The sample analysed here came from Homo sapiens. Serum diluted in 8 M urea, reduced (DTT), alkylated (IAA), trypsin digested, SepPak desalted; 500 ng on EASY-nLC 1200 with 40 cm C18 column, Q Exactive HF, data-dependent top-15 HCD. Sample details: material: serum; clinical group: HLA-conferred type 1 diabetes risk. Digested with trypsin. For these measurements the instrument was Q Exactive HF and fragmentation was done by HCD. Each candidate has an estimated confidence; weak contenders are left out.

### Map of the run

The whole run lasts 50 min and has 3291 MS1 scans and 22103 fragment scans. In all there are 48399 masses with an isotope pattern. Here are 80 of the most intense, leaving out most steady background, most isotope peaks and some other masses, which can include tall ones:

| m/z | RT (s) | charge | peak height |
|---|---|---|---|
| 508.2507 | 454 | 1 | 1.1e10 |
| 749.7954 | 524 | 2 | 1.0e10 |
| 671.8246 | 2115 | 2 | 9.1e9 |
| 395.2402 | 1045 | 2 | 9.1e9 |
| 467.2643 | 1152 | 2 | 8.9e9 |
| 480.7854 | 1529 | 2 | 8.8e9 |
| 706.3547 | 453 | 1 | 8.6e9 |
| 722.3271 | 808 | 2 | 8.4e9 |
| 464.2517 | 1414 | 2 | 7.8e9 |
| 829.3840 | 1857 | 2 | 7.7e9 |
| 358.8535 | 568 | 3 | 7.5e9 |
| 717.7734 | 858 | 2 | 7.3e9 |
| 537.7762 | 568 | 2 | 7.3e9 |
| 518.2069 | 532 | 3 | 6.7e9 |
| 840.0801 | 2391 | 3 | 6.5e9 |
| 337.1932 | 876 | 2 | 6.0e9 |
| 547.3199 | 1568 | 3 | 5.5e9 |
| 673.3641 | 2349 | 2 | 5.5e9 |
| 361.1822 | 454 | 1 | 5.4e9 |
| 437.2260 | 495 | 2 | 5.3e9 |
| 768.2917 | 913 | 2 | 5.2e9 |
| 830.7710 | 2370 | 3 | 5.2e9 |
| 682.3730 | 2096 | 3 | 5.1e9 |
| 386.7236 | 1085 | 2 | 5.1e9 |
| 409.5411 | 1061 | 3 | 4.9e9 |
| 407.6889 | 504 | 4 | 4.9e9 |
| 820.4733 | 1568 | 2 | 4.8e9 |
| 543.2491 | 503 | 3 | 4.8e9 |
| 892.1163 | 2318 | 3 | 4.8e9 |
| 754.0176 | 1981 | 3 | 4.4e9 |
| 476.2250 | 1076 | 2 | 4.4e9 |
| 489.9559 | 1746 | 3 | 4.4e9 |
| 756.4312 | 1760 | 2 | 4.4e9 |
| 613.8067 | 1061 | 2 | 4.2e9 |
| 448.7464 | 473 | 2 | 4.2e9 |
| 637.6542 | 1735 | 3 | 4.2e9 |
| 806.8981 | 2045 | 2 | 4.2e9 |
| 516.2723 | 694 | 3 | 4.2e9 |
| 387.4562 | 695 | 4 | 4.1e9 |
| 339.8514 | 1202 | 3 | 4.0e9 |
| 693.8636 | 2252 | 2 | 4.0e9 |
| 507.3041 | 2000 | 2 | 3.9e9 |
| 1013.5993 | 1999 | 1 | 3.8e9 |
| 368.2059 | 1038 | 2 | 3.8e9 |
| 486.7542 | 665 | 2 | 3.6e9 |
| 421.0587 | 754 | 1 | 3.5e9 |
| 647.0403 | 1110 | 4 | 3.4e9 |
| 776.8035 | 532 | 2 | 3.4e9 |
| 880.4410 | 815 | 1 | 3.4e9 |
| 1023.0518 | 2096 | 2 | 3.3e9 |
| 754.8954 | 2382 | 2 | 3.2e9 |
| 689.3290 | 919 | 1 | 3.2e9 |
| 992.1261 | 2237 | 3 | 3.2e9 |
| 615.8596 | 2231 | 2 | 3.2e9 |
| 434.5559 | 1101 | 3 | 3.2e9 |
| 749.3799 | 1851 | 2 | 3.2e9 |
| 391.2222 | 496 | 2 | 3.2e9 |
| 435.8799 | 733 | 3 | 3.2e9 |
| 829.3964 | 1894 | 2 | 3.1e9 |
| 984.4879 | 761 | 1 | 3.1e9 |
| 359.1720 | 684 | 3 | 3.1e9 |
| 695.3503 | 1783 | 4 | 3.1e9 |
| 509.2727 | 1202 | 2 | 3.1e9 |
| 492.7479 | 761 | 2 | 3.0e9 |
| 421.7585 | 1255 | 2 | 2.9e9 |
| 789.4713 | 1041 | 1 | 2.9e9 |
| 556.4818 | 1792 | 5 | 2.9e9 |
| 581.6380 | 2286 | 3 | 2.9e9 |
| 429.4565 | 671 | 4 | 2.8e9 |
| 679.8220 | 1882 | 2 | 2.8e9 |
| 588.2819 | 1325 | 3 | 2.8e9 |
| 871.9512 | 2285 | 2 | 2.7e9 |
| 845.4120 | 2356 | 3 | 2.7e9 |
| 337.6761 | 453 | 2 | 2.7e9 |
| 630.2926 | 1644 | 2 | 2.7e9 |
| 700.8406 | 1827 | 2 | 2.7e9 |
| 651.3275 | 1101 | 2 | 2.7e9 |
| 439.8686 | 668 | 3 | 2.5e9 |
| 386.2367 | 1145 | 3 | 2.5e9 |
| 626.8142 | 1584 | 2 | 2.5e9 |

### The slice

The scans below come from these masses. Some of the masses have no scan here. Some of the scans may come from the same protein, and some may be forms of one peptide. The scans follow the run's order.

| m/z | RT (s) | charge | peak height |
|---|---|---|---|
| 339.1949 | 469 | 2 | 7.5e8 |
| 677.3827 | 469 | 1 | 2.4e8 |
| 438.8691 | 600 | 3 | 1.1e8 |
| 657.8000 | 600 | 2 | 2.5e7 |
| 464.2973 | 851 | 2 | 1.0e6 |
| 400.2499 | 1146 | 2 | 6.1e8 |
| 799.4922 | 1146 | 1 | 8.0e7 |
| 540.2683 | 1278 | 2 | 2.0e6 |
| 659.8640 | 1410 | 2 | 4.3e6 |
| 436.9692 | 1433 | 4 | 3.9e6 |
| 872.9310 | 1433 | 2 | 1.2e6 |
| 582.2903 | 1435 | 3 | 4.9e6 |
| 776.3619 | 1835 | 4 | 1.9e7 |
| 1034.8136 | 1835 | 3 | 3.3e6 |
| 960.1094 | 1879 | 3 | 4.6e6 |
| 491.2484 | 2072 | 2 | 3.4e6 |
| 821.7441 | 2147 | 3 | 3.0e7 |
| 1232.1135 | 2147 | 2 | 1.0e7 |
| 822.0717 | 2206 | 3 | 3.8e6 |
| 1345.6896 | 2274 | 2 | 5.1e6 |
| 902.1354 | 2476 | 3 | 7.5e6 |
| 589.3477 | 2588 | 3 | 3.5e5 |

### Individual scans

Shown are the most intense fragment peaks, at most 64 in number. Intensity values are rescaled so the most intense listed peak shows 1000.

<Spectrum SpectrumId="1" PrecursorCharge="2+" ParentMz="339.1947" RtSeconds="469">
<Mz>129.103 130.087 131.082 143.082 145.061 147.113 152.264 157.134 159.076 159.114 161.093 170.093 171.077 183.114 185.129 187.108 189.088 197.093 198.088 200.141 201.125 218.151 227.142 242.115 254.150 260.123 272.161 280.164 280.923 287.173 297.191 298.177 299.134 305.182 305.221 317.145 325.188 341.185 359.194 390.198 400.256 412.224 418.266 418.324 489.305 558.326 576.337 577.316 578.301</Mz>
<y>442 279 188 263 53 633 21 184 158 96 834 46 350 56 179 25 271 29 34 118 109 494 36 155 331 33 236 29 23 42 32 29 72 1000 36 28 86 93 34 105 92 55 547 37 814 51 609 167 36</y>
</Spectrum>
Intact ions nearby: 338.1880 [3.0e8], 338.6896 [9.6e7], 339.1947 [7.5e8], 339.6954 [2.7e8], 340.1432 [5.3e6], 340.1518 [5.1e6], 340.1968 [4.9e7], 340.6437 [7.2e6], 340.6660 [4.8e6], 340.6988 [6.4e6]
Top hit: TSALSAK
Confidence in the match: 99%
Ions assigned: 305.182 y3 | 161.093 a2 | 489.305 y5 | 147.113 y1 | 576.337 y6 | 418.266 y4 | 218.151 y2 | 129.103 y1-H2O | 171.077 b2-H2O | 254.150 SAL-H2O internal | 130.087 y1-NH3 | 189.088 b2 | 272.161 SAL internal | 131.082 SA-CO internal | 157.134 AL-CO internal | 185.129 AL internal | 159.076 SA internal | 242.115 b3-H2O | 200.141 y2-H2O | 201.125 y2-NH3 | 400.256 y4-H2O | 558.326 y6-H2O | 287.173 y3-H2O | 359.194 SALS internal | 260.123 b3

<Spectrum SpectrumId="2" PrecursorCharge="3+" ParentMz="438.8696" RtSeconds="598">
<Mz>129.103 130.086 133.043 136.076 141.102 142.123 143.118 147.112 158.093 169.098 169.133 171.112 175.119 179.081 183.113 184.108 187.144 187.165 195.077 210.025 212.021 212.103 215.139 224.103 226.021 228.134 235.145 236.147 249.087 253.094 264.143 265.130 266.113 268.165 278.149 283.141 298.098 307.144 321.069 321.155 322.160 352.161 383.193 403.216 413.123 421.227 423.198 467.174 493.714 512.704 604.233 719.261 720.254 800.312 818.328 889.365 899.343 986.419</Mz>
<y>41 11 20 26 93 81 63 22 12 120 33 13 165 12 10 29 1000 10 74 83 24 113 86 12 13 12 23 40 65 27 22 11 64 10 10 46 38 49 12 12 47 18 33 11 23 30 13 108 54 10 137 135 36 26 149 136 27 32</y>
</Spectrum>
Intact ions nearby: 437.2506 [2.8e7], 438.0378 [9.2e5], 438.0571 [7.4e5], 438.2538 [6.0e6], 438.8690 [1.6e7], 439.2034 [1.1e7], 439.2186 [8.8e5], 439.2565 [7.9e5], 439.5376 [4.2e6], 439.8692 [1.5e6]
Top hit: TINPAVDHC(+57.02)C(+57.02)K
Confidence in the match: 99%
Ions assigned: 187.144 a2 | 818.328 y6 | 604.233 y4 | 889.365 y7 | 719.261 y5 | 169.098 PA internal | 212.103 NP internal | 467.174 y3 | 141.102 PA-CO internal | 215.139 b2 | 143.118 AV-CO internal | 493.714 y8++ | 307.144 y2 | 283.141 NPA internal | 129.103 y1-H2O | 298.098 HC(+57.02) internal | 383.193 PAVD internal | 986.419 y8 | 184.108 NP-CO internal | 253.094 DH internal | 800.312 y6-H2O | 413.123 DHC(+57.02) internal | 147.112 y1 | 133.043 imm(C(cam)) | 352.161 VDH internal | 171.112 AV internal | 423.198 AVDH internal | 321.069 C(+57.02)C(+57.02) internal | 228.134 IN internal | 130.086 y1-NH3 | 268.165 PAV internal

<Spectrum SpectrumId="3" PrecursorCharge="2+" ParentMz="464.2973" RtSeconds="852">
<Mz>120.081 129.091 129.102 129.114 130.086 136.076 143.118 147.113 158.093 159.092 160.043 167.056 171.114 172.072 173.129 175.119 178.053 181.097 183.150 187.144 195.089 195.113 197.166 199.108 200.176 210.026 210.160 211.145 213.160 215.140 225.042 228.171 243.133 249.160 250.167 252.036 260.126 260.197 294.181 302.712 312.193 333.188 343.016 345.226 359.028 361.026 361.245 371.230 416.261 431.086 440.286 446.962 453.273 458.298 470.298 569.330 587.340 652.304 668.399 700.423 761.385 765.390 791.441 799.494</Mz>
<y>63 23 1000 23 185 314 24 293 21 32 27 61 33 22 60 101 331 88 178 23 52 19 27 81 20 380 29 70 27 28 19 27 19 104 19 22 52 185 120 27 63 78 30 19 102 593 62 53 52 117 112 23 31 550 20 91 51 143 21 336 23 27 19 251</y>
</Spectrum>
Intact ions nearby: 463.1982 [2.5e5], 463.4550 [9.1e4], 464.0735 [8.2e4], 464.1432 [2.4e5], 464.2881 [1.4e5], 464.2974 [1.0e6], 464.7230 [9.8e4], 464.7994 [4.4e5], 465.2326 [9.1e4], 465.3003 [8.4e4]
Top hit: KVLEPTLK
Confidence in the match: 99%
Ions assigned: 129.102 y1-H2O | 458.298 y4 | 700.423 y6 | 147.113 y1 | 799.494 y7 | 130.086 y1-NH3 | 260.197 y2 | 294.181 PTL-H2O internal | 440.286 y4-H2O | 569.330 y5-H2O | 211.145 b2-NH3 | 312.193 PTL internal | 361.245 y3 | 587.340 y5 | 453.273 b4-NH3 | 210.160 b2-H2O | 228.171 b2 | 668.399 b6 | 200.176 a2 | 470.298 b4

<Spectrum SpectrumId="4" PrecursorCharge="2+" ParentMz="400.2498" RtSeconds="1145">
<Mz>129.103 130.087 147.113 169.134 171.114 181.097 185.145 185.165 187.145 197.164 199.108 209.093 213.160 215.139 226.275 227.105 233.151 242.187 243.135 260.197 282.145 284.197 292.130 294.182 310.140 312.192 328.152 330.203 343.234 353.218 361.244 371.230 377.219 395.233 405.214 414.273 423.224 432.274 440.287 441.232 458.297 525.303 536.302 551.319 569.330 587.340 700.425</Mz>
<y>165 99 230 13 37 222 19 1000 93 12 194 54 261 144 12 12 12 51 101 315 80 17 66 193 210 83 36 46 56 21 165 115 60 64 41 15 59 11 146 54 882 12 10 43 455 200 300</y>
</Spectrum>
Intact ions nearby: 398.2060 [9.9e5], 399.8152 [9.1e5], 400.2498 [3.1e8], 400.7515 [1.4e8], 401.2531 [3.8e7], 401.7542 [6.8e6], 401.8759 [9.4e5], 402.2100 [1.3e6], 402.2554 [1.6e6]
Compared with scan 3, the neutral mass is about 128.10 Da lighter. The peaks in common include that scan's y1, y2, y3, y4, y5 and y6.
Top hit: VLEPTLK
Confidence in the match: 99%
Ions assigned: 185.165 a2 | 458.297 y4 | 569.330 y5-H2O | 260.197 y2 | 700.425 y6 | 213.160 b2 | 147.113 y1 | 181.097 PT-H2O internal | 310.140 EPT-H2O internal | 587.340 y5 | 199.108 PT internal | 294.182 PTL-H2O internal | 361.244 y3 | 129.103 y1-H2O | 440.287 y4-H2O | 215.139 TL internal | 243.135 LE internal | 130.087 y1-NH3 | 187.145 TL-CO internal | 312.192 PTL internal | 343.234 y3-H2O | 209.093 EP-H2O internal | 441.232 LEPT internal | 242.187 y2-H2O | 171.114 PT-CO internal | 328.152 EPT internal | 227.105 EP internal

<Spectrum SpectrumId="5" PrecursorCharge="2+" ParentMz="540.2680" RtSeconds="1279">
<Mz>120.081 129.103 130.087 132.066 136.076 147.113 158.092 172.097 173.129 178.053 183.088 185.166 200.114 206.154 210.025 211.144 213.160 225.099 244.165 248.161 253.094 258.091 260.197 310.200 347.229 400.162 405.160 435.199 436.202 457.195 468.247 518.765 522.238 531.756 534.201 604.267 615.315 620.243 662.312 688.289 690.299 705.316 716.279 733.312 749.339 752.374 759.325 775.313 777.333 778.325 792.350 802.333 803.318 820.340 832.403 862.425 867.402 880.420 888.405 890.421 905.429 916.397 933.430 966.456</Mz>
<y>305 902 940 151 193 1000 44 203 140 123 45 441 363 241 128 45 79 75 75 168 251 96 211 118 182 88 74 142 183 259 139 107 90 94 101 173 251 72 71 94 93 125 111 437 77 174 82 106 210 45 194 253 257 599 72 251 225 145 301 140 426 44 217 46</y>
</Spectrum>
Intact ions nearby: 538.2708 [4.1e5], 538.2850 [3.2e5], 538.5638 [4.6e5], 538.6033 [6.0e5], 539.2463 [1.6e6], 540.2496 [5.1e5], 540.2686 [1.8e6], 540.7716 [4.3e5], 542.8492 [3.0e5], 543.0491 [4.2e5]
Top hit: (+43.01)-RPC(+57.02)FESLK
Confidence in the match: 90%
Ions assigned: 147.113 y1 | 130.087 y1-NH3 | 129.103 y1-H2O | 820.340 b6 | 733.312 b5 | 905.429 a7 | 200.114 b1 | 120.081 imm(F) | 457.195 b3 | 803.318 b6-NH3 | 802.333 b6-H2O | 933.430 b7 | 260.197 y2 | 792.350 a6 | 347.229 y3 | 604.267 b4 | 880.420 y7 | 705.316 a5 | 716.279 b5-NH3 | 534.201 PC(+57.02)FE internal | 258.091 PC(+57.02) internal | 531.756 p-NH3++ | 405.160 PC(+57.02)F internal | 916.397 b7-NH3

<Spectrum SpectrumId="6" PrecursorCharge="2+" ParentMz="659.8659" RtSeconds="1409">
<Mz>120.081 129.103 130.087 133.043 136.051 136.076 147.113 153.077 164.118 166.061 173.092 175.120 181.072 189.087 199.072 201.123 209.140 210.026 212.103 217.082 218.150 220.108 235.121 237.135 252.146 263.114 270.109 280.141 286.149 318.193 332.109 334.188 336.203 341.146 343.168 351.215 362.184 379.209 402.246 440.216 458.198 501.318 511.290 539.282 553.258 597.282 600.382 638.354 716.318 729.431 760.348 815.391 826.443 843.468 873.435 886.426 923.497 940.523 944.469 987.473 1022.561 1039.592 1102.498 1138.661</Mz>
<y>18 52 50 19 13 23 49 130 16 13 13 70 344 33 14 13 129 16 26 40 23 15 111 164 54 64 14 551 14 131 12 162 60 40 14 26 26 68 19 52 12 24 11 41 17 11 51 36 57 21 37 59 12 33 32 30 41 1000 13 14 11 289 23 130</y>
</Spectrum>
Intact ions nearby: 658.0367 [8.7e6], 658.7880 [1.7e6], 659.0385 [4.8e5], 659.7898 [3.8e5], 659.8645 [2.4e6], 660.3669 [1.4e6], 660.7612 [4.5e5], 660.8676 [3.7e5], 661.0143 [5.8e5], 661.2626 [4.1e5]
Top hit: (+43.01)-HVVPNEVVVQR
Confidence in the match: 85%
Ions assigned: 940.523 y8 | 280.141 b2 | 181.072 b1 | 1039.592 y9 | 153.077 a1 | 1138.661 y10 | 175.120 y1 | 379.209 b3 | 252.146 a2 | 440.216 VPNE internal | 600.382 y5 | 539.282 PNEVV internal | 923.497 y8-NH3 | 341.146 PNE internal | 638.354 PNEVVV internal | 843.468 y7 | 351.215 a3 | 212.103 PN internal | 501.318 y4 | 729.431 y6 | 402.246 y3 | 286.149 y2-NH3 | 826.443 y7-NH3 | 1022.561 y9-NH3 | 511.290 y9-H2O++

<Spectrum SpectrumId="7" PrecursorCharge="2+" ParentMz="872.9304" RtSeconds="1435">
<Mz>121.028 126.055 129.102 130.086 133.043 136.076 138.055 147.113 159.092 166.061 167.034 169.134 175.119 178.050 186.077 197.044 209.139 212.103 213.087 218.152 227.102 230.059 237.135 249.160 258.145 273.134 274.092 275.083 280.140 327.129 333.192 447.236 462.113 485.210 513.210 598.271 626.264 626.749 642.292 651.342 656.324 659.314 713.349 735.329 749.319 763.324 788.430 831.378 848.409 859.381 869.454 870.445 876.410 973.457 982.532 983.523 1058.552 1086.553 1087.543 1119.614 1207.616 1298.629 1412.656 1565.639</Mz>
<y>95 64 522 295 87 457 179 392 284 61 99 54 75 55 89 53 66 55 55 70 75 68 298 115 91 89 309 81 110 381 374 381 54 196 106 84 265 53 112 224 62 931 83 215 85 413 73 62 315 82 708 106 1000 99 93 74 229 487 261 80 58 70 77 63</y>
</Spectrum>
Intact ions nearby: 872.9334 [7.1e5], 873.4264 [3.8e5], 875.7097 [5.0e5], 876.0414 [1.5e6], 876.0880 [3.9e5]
Top hit: YGGPNHHLPLPDNWK
Confidence in the match: 99%
Ions assigned: 876.410 b8 | 659.314 y5 | 869.454 y7 | 129.102 y1-H2O | 1086.553 b10 | 136.076 imm(Y) | 763.324 b7 | 147.113 y1 | 447.236 y3 | 327.129 PDN internal | 333.192 y2 | 130.086 y1-NH3 | 159.092 imm(W) | 626.264 b6 | 1058.552 a10 | 735.329 a7 | 642.292 y5-NH3 | 513.210 PDNW internal | 973.457 b9 | 982.532 y8 | 598.271 a6 | 859.381 b8-NH3 | 1119.614 y9 | 1412.656 b13 | 1298.629 b12 | 213.087 PD internal | 212.103 PN internal

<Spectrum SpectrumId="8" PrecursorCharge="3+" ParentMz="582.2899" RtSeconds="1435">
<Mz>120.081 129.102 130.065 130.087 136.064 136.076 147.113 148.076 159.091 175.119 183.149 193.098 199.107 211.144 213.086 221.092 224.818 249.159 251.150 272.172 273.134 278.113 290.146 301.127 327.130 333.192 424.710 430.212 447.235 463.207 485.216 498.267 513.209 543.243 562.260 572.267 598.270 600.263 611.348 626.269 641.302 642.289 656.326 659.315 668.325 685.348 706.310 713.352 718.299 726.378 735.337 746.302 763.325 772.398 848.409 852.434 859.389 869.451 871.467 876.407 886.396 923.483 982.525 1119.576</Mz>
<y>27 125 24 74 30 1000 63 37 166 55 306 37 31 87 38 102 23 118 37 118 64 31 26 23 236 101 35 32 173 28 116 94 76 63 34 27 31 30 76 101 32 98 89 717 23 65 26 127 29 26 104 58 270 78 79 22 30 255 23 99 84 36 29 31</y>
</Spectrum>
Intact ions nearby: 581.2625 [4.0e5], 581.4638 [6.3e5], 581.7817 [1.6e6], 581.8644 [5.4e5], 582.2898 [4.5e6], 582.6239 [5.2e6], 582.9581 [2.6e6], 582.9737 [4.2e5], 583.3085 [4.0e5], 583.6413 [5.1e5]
The same neutral mass as scan 7, at another charge and at about the same time. Recurring here: that scan's b7, b8, y1, y2, y3, y5, y7 and y8.
Top hit: YGGPNHHLPLPDNWK
Confidence in the match: 99%
Ions assigned: 136.076 imm(Y) | 659.315 y5 | 183.149 LP-CO internal | 763.325 b7 | 869.451 y7 | 327.130 PDN internal | 447.235 y3 | 159.091 imm(W) | 129.102 y1-H2O | 735.337 a7 | 221.092 b2 | 333.192 y2 | 626.269 b6 | 876.407 b8 | 642.289 y5-NH3 | 211.144 LP internal | 848.409 a8 | 772.398 y6 | 513.209 PDNW internal | 130.087 y1-NH3 | 273.134 NW-CO internal | 147.113 y1 | 746.302 b7-NH3 | 213.086 PD internal | 251.150 HL internal | 193.098 a2 | 562.260 y4 | 641.302 y5-H2O | 430.212 y3-NH3 | 278.113 b3 | 598.270 a6 | 859.389 b8-NH3 | 982.525 y8 | 301.127 NW internal

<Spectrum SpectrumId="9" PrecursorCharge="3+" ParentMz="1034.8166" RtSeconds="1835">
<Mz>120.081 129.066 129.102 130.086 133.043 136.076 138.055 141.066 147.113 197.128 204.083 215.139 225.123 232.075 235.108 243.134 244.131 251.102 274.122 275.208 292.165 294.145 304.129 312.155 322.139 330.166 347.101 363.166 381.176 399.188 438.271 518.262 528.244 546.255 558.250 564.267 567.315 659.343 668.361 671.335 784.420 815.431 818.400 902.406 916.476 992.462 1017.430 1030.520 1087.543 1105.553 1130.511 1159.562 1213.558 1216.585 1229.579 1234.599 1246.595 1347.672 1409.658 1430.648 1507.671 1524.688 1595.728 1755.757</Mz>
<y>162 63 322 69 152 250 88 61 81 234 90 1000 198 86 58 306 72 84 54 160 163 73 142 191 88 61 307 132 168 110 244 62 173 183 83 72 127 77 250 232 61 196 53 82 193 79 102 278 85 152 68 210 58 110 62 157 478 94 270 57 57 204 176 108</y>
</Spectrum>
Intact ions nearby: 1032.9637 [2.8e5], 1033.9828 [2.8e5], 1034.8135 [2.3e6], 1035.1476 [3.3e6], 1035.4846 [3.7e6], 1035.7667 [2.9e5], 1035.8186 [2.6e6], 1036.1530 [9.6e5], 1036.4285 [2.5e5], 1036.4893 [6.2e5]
Top hit: ELSSFIDKGQELC(+57.02)ADYSENTFTEYKK
Confidence in the match: 99%
Ions assigned: 215.139 a2 | 1246.595 y10 | 129.102 y1-H2O | 347.101 C(+57.02)AD internal | 243.134 b2 | 1030.520 y8 | 1409.658 y11 | 668.361 y5 | 136.076 imm(Y) | 438.271 y3 | 1159.562 y9 | 1524.688 y12 | 225.123 b2-H2O | 815.431 y6 | 916.476 y7 | 312.155 b3-H2O | 546.255 b5-H2O | 1595.728 y13 | 292.165 YK internal | 120.081 imm(F) | 275.208 y2 | 1234.599 b11 | 1105.553 b10 | 133.043 imm(C(cam)) | 304.129 SSF-H2O internal | 363.166 NTF internal | 567.315 y4 | 399.188 b4-H2O | 1216.585 b11-H2O | 1755.757 y14 | 1347.672 b12 | 322.139 SSF internal | 232.075 C(+57.02)A internal | 1087.543 b10-H2O | 251.102 YS internal | 147.113 y1 | 659.343 b6-H2O | 564.267 b5 | 244.131 DK internal | 130.086 y1-NH3 | 1229.579 y10-NH3 | 330.166 b3 | 235.108 SF internal | 1430.648 y24++ | 1507.671 y12-NH3 | 274.122 LC(+57.02) internal

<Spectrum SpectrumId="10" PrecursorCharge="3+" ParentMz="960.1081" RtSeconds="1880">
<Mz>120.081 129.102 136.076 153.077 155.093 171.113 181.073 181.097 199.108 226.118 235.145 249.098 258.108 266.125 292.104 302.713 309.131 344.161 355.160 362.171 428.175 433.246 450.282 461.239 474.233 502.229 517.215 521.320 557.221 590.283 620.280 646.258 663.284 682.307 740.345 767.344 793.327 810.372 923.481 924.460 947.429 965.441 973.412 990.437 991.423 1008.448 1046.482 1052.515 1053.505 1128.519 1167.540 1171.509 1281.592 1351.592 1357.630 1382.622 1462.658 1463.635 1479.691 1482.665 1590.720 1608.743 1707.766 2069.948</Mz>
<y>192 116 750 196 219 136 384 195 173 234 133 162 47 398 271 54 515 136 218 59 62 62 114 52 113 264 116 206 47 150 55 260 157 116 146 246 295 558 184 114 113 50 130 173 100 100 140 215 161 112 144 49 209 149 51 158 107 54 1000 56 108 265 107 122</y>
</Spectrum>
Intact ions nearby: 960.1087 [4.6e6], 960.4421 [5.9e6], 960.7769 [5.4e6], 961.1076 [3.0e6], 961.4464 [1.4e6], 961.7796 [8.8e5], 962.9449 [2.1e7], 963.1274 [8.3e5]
Top hit: (+43.01)-HQPQEFPTYVEPTNDEIC(+57.02)EAFRK
Confidence in the match: 90%
Ions assigned: 1479.691 y12 | 136.076 imm(Y) | 309.131 b2 | 181.073 b1 | 793.327 b6-NH3 | 292.104 b2-NH3 | 1608.743 y13 | 502.229 PQEF internal | 646.258 b5-NH3 | 226.118 QP internal | 355.160 PQE internal | 1052.515 y8 | 1281.592 y10 | 521.320 y4 | 153.077 a1 | 181.097 PT-H2O internal | 120.081 imm(F) | 923.481 y7 | 990.437 b8-H2O | 199.108 PT internal | 1382.622 y11 | 663.284 b5 | 590.283 PTYVE internal | 740.345 y12++ | 1167.540 y9 | 344.161 PTY-H2O internal | 171.113 PT-CO internal | 129.102 y1-H2O | 517.215 b4-NH3 | 450.282 y3 | 1590.720 y13-H2O | 1462.658 y12-NH3 | 991.423 b8-NH3 | 1008.448 b8 | 428.175 PTND internal | 362.171 PTY internal | 461.239 PTYV internal | 1171.509 b9 | 258.108 QE internal | 557.221 PTNDE internal

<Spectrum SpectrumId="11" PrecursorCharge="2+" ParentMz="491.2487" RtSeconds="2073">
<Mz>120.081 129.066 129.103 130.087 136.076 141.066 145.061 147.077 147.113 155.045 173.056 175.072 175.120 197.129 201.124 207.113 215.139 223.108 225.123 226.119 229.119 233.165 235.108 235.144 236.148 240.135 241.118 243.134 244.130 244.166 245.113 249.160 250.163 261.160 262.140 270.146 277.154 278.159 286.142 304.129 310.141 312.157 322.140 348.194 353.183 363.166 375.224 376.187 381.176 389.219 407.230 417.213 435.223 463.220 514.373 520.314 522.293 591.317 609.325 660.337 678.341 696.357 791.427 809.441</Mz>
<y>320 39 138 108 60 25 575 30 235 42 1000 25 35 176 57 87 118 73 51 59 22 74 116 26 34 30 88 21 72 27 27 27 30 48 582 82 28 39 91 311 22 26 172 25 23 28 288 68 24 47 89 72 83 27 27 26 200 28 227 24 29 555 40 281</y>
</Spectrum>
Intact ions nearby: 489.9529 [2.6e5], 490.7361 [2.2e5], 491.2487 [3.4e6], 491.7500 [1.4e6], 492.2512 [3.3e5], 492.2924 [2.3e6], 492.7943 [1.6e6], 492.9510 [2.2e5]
Top hit: (+43.01)-ELSSFIDK
Confidence in the match: 90%
Ions assigned: 173.056 b1 | 262.140 y2 | 145.061 a1 | 696.357 y6 | 120.081 imm(F) | 304.129 SSF-H2O internal | 375.224 y3 | 809.441 y7 | 147.113 y1 | 609.325 y5 | 522.293 y4 | 322.140 SSF internal | 129.103 y1-H2O | 235.108 SF internal | 130.087 y1-NH3 | 286.142 b2 | 207.113 SF-CO internal | 435.223 LSSF internal | 233.165 FI-CO internal | 244.130 y2-H2O | 376.187 FID internal | 201.124 LS internal | 261.160 FI internal | 791.427 y7-H2O | 147.077 SS-CO internal | 678.341 y6-H2O | 591.317 y5-H2O | 463.220 SFID internal | 245.113 y2-NH3 | 175.072 SS internal | 348.194 SFI internal | 229.119 ID internal

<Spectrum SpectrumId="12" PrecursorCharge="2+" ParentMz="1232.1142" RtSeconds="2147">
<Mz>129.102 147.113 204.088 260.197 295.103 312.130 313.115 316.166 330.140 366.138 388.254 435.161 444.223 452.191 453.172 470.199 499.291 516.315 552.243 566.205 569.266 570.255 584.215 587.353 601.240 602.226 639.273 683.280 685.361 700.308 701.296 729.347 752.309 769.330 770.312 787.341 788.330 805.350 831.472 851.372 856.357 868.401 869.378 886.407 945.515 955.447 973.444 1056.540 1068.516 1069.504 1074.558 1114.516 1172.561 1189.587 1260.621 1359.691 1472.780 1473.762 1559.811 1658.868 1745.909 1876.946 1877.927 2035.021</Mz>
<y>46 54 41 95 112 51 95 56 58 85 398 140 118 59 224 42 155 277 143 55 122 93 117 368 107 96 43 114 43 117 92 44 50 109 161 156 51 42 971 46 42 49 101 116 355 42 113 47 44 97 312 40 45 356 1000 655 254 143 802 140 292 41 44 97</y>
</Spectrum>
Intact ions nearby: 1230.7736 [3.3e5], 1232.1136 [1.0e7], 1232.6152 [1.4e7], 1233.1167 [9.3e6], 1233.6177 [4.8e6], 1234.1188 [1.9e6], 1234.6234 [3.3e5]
Top hit: VSNGAGTMSVSLVADENPFAQGALK
Confidence in the match: 99%
Ions assigned: 1260.621 y12 | 831.472 y8 | 1559.811 y15 | 1359.691 y13 | 388.254 y4 | 587.353 y6 | 1189.587 y11 | 945.515 y9 | 1074.558 y10 | 1745.909 y17 | 516.315 y5 | 1472.780 y14 | 787.341 b9-H2O | 499.291 y5-NH3 | 1658.868 y16 | 569.266 b7-H2O | 444.223 PFAQ internal | 700.308 b8-H2O | 886.407 b10-H2O | 973.444 b11-H2O | 2035.021 y20 | 260.197 y2 | 570.255 b7-NH3 | 701.296 b8-NH3 | 330.140 SNGA internal | 316.166 PFA internal | 147.113 y1 | 788.330 b9-NH3 | 1056.540 y10-H2O | 129.102 y1-H2O | 1172.561 y11-NH3 | 805.350 b9 | 1876.946 y18

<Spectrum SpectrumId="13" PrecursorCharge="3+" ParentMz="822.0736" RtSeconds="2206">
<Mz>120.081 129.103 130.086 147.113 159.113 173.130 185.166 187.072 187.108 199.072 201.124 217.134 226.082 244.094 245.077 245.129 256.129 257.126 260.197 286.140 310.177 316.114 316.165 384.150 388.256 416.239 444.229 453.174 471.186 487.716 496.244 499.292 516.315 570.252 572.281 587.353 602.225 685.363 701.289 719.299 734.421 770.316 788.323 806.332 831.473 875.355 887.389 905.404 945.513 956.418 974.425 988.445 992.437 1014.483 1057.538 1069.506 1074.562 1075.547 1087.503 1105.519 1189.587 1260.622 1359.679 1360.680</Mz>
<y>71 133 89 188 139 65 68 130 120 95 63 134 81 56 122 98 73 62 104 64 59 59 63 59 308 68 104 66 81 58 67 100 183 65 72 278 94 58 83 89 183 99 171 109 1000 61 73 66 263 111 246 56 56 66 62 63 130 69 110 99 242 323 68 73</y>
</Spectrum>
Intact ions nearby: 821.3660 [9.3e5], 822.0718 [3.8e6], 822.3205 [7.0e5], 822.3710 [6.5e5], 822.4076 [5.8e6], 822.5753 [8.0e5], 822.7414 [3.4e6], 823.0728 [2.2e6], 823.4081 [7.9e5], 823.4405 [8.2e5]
Against scan 12, the neutral mass is about 0.99 Da heavier. The peaks in common include scan 12's y5, y6, y8, y9, y10, y11, y12 and y13. Moved by the same mass: that scan's b9 to 806.332.
Top hit: VSN(+0.98)GAGTMSVSLVADENPFAQGALK
Confidence in the match: 90%
Ions assigned: 831.473 y8 | 1260.622 y12 | 388.256 y4 | 587.353 y6 | 945.513 y9 | 974.425 b11-H2O | 1189.587 y11 | 147.113 y1 | 734.421 y7 | 516.315 y5 | 788.323 b9-H2O | 159.113 a2 | 217.134 PF-CO internal | 129.103 y1-H2O | 187.072 AD internal | 1074.562 y10 | 245.077 DE internal | 187.108 b2 | 1087.503 b12-H2O | 806.332 b9 | 260.197 y2 | 499.292 y5-NH3 | 1105.519 b12 | 245.129 PF internal | 719.299 b8 | 130.086 y1-NH3 | 701.289 b8-H2O | 226.082 EN-H2O internal | 887.389 b10-H2O | 1360.680 y13 isotope | 572.281 PFAQGA internal | 120.081 imm(F) | 1359.679 y13 | 416.239 y8++ | 905.404 b10 | 570.252 b7-H2O | 173.130 SL-CO internal | 286.140 VAD internal | 201.124 SL internal | 316.165 PFA internal | 257.126 AQG internal | 1057.538 y10-NH3 | 316.114 ADE internal | 992.437 b11 | 244.094 EN internal

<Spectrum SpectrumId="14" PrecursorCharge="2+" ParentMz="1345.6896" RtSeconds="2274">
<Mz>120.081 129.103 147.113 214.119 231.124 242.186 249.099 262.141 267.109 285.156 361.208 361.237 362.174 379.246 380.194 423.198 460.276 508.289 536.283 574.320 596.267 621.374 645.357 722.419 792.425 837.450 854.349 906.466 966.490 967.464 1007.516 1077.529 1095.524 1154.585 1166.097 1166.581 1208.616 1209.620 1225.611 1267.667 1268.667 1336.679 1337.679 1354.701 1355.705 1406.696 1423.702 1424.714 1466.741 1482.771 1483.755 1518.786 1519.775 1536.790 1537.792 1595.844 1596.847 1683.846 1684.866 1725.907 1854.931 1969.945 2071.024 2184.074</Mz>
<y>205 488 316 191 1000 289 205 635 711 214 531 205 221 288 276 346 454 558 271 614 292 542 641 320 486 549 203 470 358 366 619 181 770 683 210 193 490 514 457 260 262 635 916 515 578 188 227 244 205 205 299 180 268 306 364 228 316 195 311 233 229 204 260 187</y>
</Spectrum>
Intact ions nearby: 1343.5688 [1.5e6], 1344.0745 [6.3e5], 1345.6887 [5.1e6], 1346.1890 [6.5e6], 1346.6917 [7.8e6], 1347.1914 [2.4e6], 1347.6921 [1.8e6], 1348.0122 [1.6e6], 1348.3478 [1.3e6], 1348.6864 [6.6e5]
Top hit: LKHELTDEELQSLFTNFANVVDK
Confidence in the match: 99%
Ions assigned: 1337.679 y12-NH3 | 1095.524 b9 | 267.109 HE internal | 1154.585 y10 | 645.357 y6 | 262.141 y2 | 1336.679 b11 | 1007.516 y9 | 574.320 y5 | 1355.705 y12 isotope | 508.289 b4 | 837.450 b7 | 621.374 b5 | 361.208 y3 | 1354.701 y12 | 1209.620 b10 isotope | 1208.616 b10 | 129.103 y1-H2O | 792.425 y7 | 906.466 y8 | 460.276 y4 | 1537.792 b13 isotope | 966.490 b8 | 722.419 b6 | 147.113 y1 | 1596.847 y14 isotope | 1536.790 b13 | 242.186 b2 | 379.246 b3 | 380.194 HEL internal | 1519.775 b13-NH3 | 1268.667 y11 isotope | 1267.667 y11 | 1424.714 b12 isotope | 1595.844 y14 | 1423.702 b12 | 285.156 ANV internal | 249.099 HE-H2O internal | 361.237 b3-H2O | 1482.771 y13 | 120.081 imm(F) | 1683.846 b14 | 214.119 NV internal | 1077.529 b9-H2O | 1518.786 b13-H2O

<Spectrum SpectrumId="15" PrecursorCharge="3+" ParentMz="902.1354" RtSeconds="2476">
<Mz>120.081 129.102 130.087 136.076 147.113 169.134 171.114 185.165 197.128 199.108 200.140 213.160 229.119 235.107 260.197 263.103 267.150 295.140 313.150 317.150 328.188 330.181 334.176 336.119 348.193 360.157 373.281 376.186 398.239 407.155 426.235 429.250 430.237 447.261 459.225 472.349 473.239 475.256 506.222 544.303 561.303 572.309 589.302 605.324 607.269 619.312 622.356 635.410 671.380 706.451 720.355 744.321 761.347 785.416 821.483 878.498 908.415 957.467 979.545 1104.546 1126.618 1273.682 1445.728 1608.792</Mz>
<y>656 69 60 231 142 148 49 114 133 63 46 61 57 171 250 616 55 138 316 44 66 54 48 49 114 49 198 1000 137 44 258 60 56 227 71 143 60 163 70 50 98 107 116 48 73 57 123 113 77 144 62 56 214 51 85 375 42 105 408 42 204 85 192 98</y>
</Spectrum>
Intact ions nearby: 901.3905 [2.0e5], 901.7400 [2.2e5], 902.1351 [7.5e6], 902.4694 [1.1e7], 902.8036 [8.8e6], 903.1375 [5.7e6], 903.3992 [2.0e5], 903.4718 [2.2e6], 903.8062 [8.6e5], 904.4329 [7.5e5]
Top hit: FDLVPVPTNLYGDFFTGDAYVILK
Confidence in the match: 99%
Ions assigned: 376.186 b3 | 120.081 imm(F) | 263.103 b2 | 979.545 y9 | 878.498 y8 | 313.150 PTN internal | 426.235 PTNL internal | 260.197 y2 | 136.076 imm(Y) | 447.261 a4 | 1126.618 y10 | 373.281 y3 | 1445.728 y13 | 235.107 a2 | 475.256 b4 | 169.134 VP-CO internal | 706.451 y6 | 472.349 y4 | 147.113 y1 | 295.140 PTN-H2O internal | 197.128 VP internal | 622.356 PVPTNL internal | 589.302 PTNLY internal | 185.165 LV-CO internal | 348.193 a3 | 635.410 y5 | 572.309 b5 | 1608.792 y14 | 821.483 y7 | 1273.682 y11 | 671.380 b6 | 129.102 y1-H2O | 328.188 DLV internal | 199.108 PT internal | 213.160 LV internal | 130.087 y1-NH3 | 229.119 DL internal | 171.114 PT-CO internal | 336.119 YGD internal | 334.176 LYG internal | 407.155 GDAY internal

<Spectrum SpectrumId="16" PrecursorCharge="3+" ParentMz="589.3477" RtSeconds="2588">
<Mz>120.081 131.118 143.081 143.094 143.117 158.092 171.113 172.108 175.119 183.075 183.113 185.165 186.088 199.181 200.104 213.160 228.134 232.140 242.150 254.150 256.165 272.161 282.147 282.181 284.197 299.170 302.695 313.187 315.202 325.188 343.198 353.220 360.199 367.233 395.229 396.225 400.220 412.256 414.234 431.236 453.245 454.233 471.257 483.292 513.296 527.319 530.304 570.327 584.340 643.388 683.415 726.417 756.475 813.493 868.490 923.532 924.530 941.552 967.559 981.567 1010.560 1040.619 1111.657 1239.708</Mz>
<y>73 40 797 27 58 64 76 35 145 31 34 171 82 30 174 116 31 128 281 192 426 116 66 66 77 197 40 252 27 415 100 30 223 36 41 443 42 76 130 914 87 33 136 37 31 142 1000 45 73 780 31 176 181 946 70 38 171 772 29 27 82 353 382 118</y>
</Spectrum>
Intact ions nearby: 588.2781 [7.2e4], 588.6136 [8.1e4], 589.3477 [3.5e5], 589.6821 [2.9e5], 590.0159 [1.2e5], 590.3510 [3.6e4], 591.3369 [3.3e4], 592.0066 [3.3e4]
Top hit: (+43.01)-VLSALQAVQGLLVAQGR
Confidence in the match: 90%
Ions assigned: 530.304 y5 | 813.493 y8 | 431.236 y4 | 143.081 b1 | 643.388 y6 | 941.552 y9 | 396.225 b4-H2O | 256.165 b2 | 325.188 b3-H2O | 1111.657 y11 | 1040.619 y10 | 242.150 LQ internal | 313.187 ALQ internal | 360.199 y3 | 299.170 QAV internal | 254.150 LSA-H2O internal | 756.475 y7 | 726.417 b7 | 200.104 QA internal | 924.530 y9-NH3 | 185.165 LV-CO internal | 175.119 y1 | 527.319 b5 | 414.234 b4 | 232.140 y2 | 1239.708 y12 | 213.160 LV internal | 272.161 LSA internal | 343.198 b3 | 1010.560 b10 | 186.088 QG internal | 284.197 GLL internal | 412.256 LQAV internal | 171.113 AV internal | 158.092 y1-NH3 | 143.117 AV-CO internal | 400.220 SALQ internal | 172.108 QA-CO internal | 228.134 VQ internal | 315.202 a3

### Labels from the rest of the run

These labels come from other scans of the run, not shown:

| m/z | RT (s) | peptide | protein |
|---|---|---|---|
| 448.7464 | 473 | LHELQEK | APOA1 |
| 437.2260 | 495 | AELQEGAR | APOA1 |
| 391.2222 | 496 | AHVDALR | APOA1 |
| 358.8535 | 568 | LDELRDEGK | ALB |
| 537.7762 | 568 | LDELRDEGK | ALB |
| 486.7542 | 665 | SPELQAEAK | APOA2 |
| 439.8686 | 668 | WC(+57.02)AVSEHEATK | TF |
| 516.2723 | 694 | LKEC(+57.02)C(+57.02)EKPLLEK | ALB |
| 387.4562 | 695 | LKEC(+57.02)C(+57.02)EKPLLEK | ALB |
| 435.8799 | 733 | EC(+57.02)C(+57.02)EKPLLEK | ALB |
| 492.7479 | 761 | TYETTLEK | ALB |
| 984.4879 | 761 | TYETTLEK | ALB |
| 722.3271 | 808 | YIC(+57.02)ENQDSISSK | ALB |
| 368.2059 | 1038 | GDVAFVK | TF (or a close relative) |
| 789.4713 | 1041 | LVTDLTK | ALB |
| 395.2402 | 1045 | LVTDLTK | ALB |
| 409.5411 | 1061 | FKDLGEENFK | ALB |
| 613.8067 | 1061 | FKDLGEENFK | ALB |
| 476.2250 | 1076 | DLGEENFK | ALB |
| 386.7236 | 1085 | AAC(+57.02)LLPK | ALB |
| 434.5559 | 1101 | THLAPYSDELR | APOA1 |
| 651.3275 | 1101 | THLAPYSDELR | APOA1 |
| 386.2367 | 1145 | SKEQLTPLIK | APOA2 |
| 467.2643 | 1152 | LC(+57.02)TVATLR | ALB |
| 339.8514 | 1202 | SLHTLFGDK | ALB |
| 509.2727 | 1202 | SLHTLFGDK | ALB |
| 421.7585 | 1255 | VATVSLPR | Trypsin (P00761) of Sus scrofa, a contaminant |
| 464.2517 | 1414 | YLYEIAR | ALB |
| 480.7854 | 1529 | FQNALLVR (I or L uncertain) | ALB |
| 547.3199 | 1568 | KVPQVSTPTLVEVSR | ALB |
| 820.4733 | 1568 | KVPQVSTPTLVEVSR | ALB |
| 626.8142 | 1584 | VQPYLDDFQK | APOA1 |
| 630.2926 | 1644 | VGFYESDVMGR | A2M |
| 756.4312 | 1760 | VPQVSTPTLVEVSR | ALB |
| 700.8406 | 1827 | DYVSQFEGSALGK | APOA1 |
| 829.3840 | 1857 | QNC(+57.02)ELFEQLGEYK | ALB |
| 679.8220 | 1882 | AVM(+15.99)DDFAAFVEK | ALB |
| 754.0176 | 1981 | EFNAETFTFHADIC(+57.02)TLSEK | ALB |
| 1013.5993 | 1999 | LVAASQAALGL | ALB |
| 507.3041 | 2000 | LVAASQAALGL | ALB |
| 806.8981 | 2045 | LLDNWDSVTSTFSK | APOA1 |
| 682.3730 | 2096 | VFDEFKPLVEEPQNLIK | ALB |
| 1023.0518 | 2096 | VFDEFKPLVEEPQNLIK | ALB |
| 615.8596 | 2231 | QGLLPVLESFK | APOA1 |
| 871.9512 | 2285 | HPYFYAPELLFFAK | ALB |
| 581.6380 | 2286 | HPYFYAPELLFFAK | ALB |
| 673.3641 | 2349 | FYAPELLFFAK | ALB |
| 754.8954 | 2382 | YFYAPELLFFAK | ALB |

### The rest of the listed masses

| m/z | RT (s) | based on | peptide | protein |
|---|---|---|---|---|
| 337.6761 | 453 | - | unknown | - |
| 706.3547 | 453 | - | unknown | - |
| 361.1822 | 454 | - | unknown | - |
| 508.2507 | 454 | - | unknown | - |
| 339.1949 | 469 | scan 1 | TSALSAK | GC (or a close relative) |
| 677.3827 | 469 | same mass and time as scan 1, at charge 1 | TSALSAK | GC (or a close relative) |
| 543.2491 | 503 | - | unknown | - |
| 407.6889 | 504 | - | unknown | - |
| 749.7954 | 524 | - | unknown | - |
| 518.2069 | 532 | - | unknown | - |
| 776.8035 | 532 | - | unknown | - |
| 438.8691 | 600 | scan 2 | TINPAVDHC(+57.02)C(+57.02)K | AFM |
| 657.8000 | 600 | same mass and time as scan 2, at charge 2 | TINPAVDHC(+57.02)C(+57.02)K | AFM |
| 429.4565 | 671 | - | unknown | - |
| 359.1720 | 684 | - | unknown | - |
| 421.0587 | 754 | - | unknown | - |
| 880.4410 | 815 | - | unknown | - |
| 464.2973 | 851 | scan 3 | KVLEPTLK | GC |
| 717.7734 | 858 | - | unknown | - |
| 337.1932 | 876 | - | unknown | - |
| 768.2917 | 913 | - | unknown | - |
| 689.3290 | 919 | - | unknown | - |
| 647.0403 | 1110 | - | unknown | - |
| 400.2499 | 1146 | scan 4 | VLEPTLK | GC |
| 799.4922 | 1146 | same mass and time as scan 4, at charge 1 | VLEPTLK | GC |
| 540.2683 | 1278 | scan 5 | (+43.01)-RPC(+57.02)FESLK | AFM |
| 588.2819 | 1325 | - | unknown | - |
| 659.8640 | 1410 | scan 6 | (+43.01)-HVVPNEVVVQR | GSN |
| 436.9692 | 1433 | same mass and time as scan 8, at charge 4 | YGGPNHHLPLPDNWK | CPN1 |
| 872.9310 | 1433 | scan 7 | YGGPNHHLPLPDNWK | CPN1 |
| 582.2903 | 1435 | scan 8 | YGGPNHHLPLPDNWK | CPN1 |
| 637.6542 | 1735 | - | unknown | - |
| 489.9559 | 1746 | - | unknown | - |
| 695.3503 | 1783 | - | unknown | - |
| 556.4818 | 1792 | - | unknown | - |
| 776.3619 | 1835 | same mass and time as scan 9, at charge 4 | ELSSFIDKGQELC(+57.02)ADYSENTFTEYKK | GC |
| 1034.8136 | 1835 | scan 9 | ELSSFIDKGQELC(+57.02)ADYSENTFTEYKK | GC |
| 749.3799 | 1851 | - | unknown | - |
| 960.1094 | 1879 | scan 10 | (+43.01)-HQPQEFPTYVEPTNDEIC(+57.02)EAFRK | GC |
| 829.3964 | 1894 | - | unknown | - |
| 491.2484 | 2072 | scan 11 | (+43.01)-ELSSFIDK | GC |
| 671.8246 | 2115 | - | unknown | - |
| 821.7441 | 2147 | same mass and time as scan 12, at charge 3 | VSNGAGTMSVSLVADENPFAQGALK | GSN |
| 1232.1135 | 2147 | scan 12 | VSNGAGTMSVSLVADENPFAQGALK | GSN |
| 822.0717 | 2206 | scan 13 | VSN(+0.98)GAGTMSVSLVADENPFAQGALK | GSN |
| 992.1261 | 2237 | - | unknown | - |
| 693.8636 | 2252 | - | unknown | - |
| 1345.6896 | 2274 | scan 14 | LKHELTDEELQSLFTNFANVVDK | AFM |
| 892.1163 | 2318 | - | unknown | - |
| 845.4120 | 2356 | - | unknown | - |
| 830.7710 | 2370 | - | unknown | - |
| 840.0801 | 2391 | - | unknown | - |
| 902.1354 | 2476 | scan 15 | FDLVPVPTNLYGDFFTGDAYVILK | GSN |
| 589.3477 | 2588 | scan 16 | (+43.01)-VLSALQAVQGLLVAQGR | AGT |

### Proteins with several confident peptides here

- Scans 1, 3, 4, 9, 10 and 11: 6 peptides of Vitamin D-binding protein (GC, P02774). These scans cover residues 88-94, 128-150, 363-370 and 395-420 of its 474 residues. 1 of the peptides could also come from a close relative.
- Scans 2, 5 and 14: 3 peptides of Afamin (AFM, P43652). These scans cover residues 490-500, 507-514 and 557-579 of its 599 residues.
- Scans 6, 12, 13 and 15: 3 peptides of Gelsolin (GSN, P06396). These scans cover residues 76-99, 178-188 and 303-327 of its 782 residues.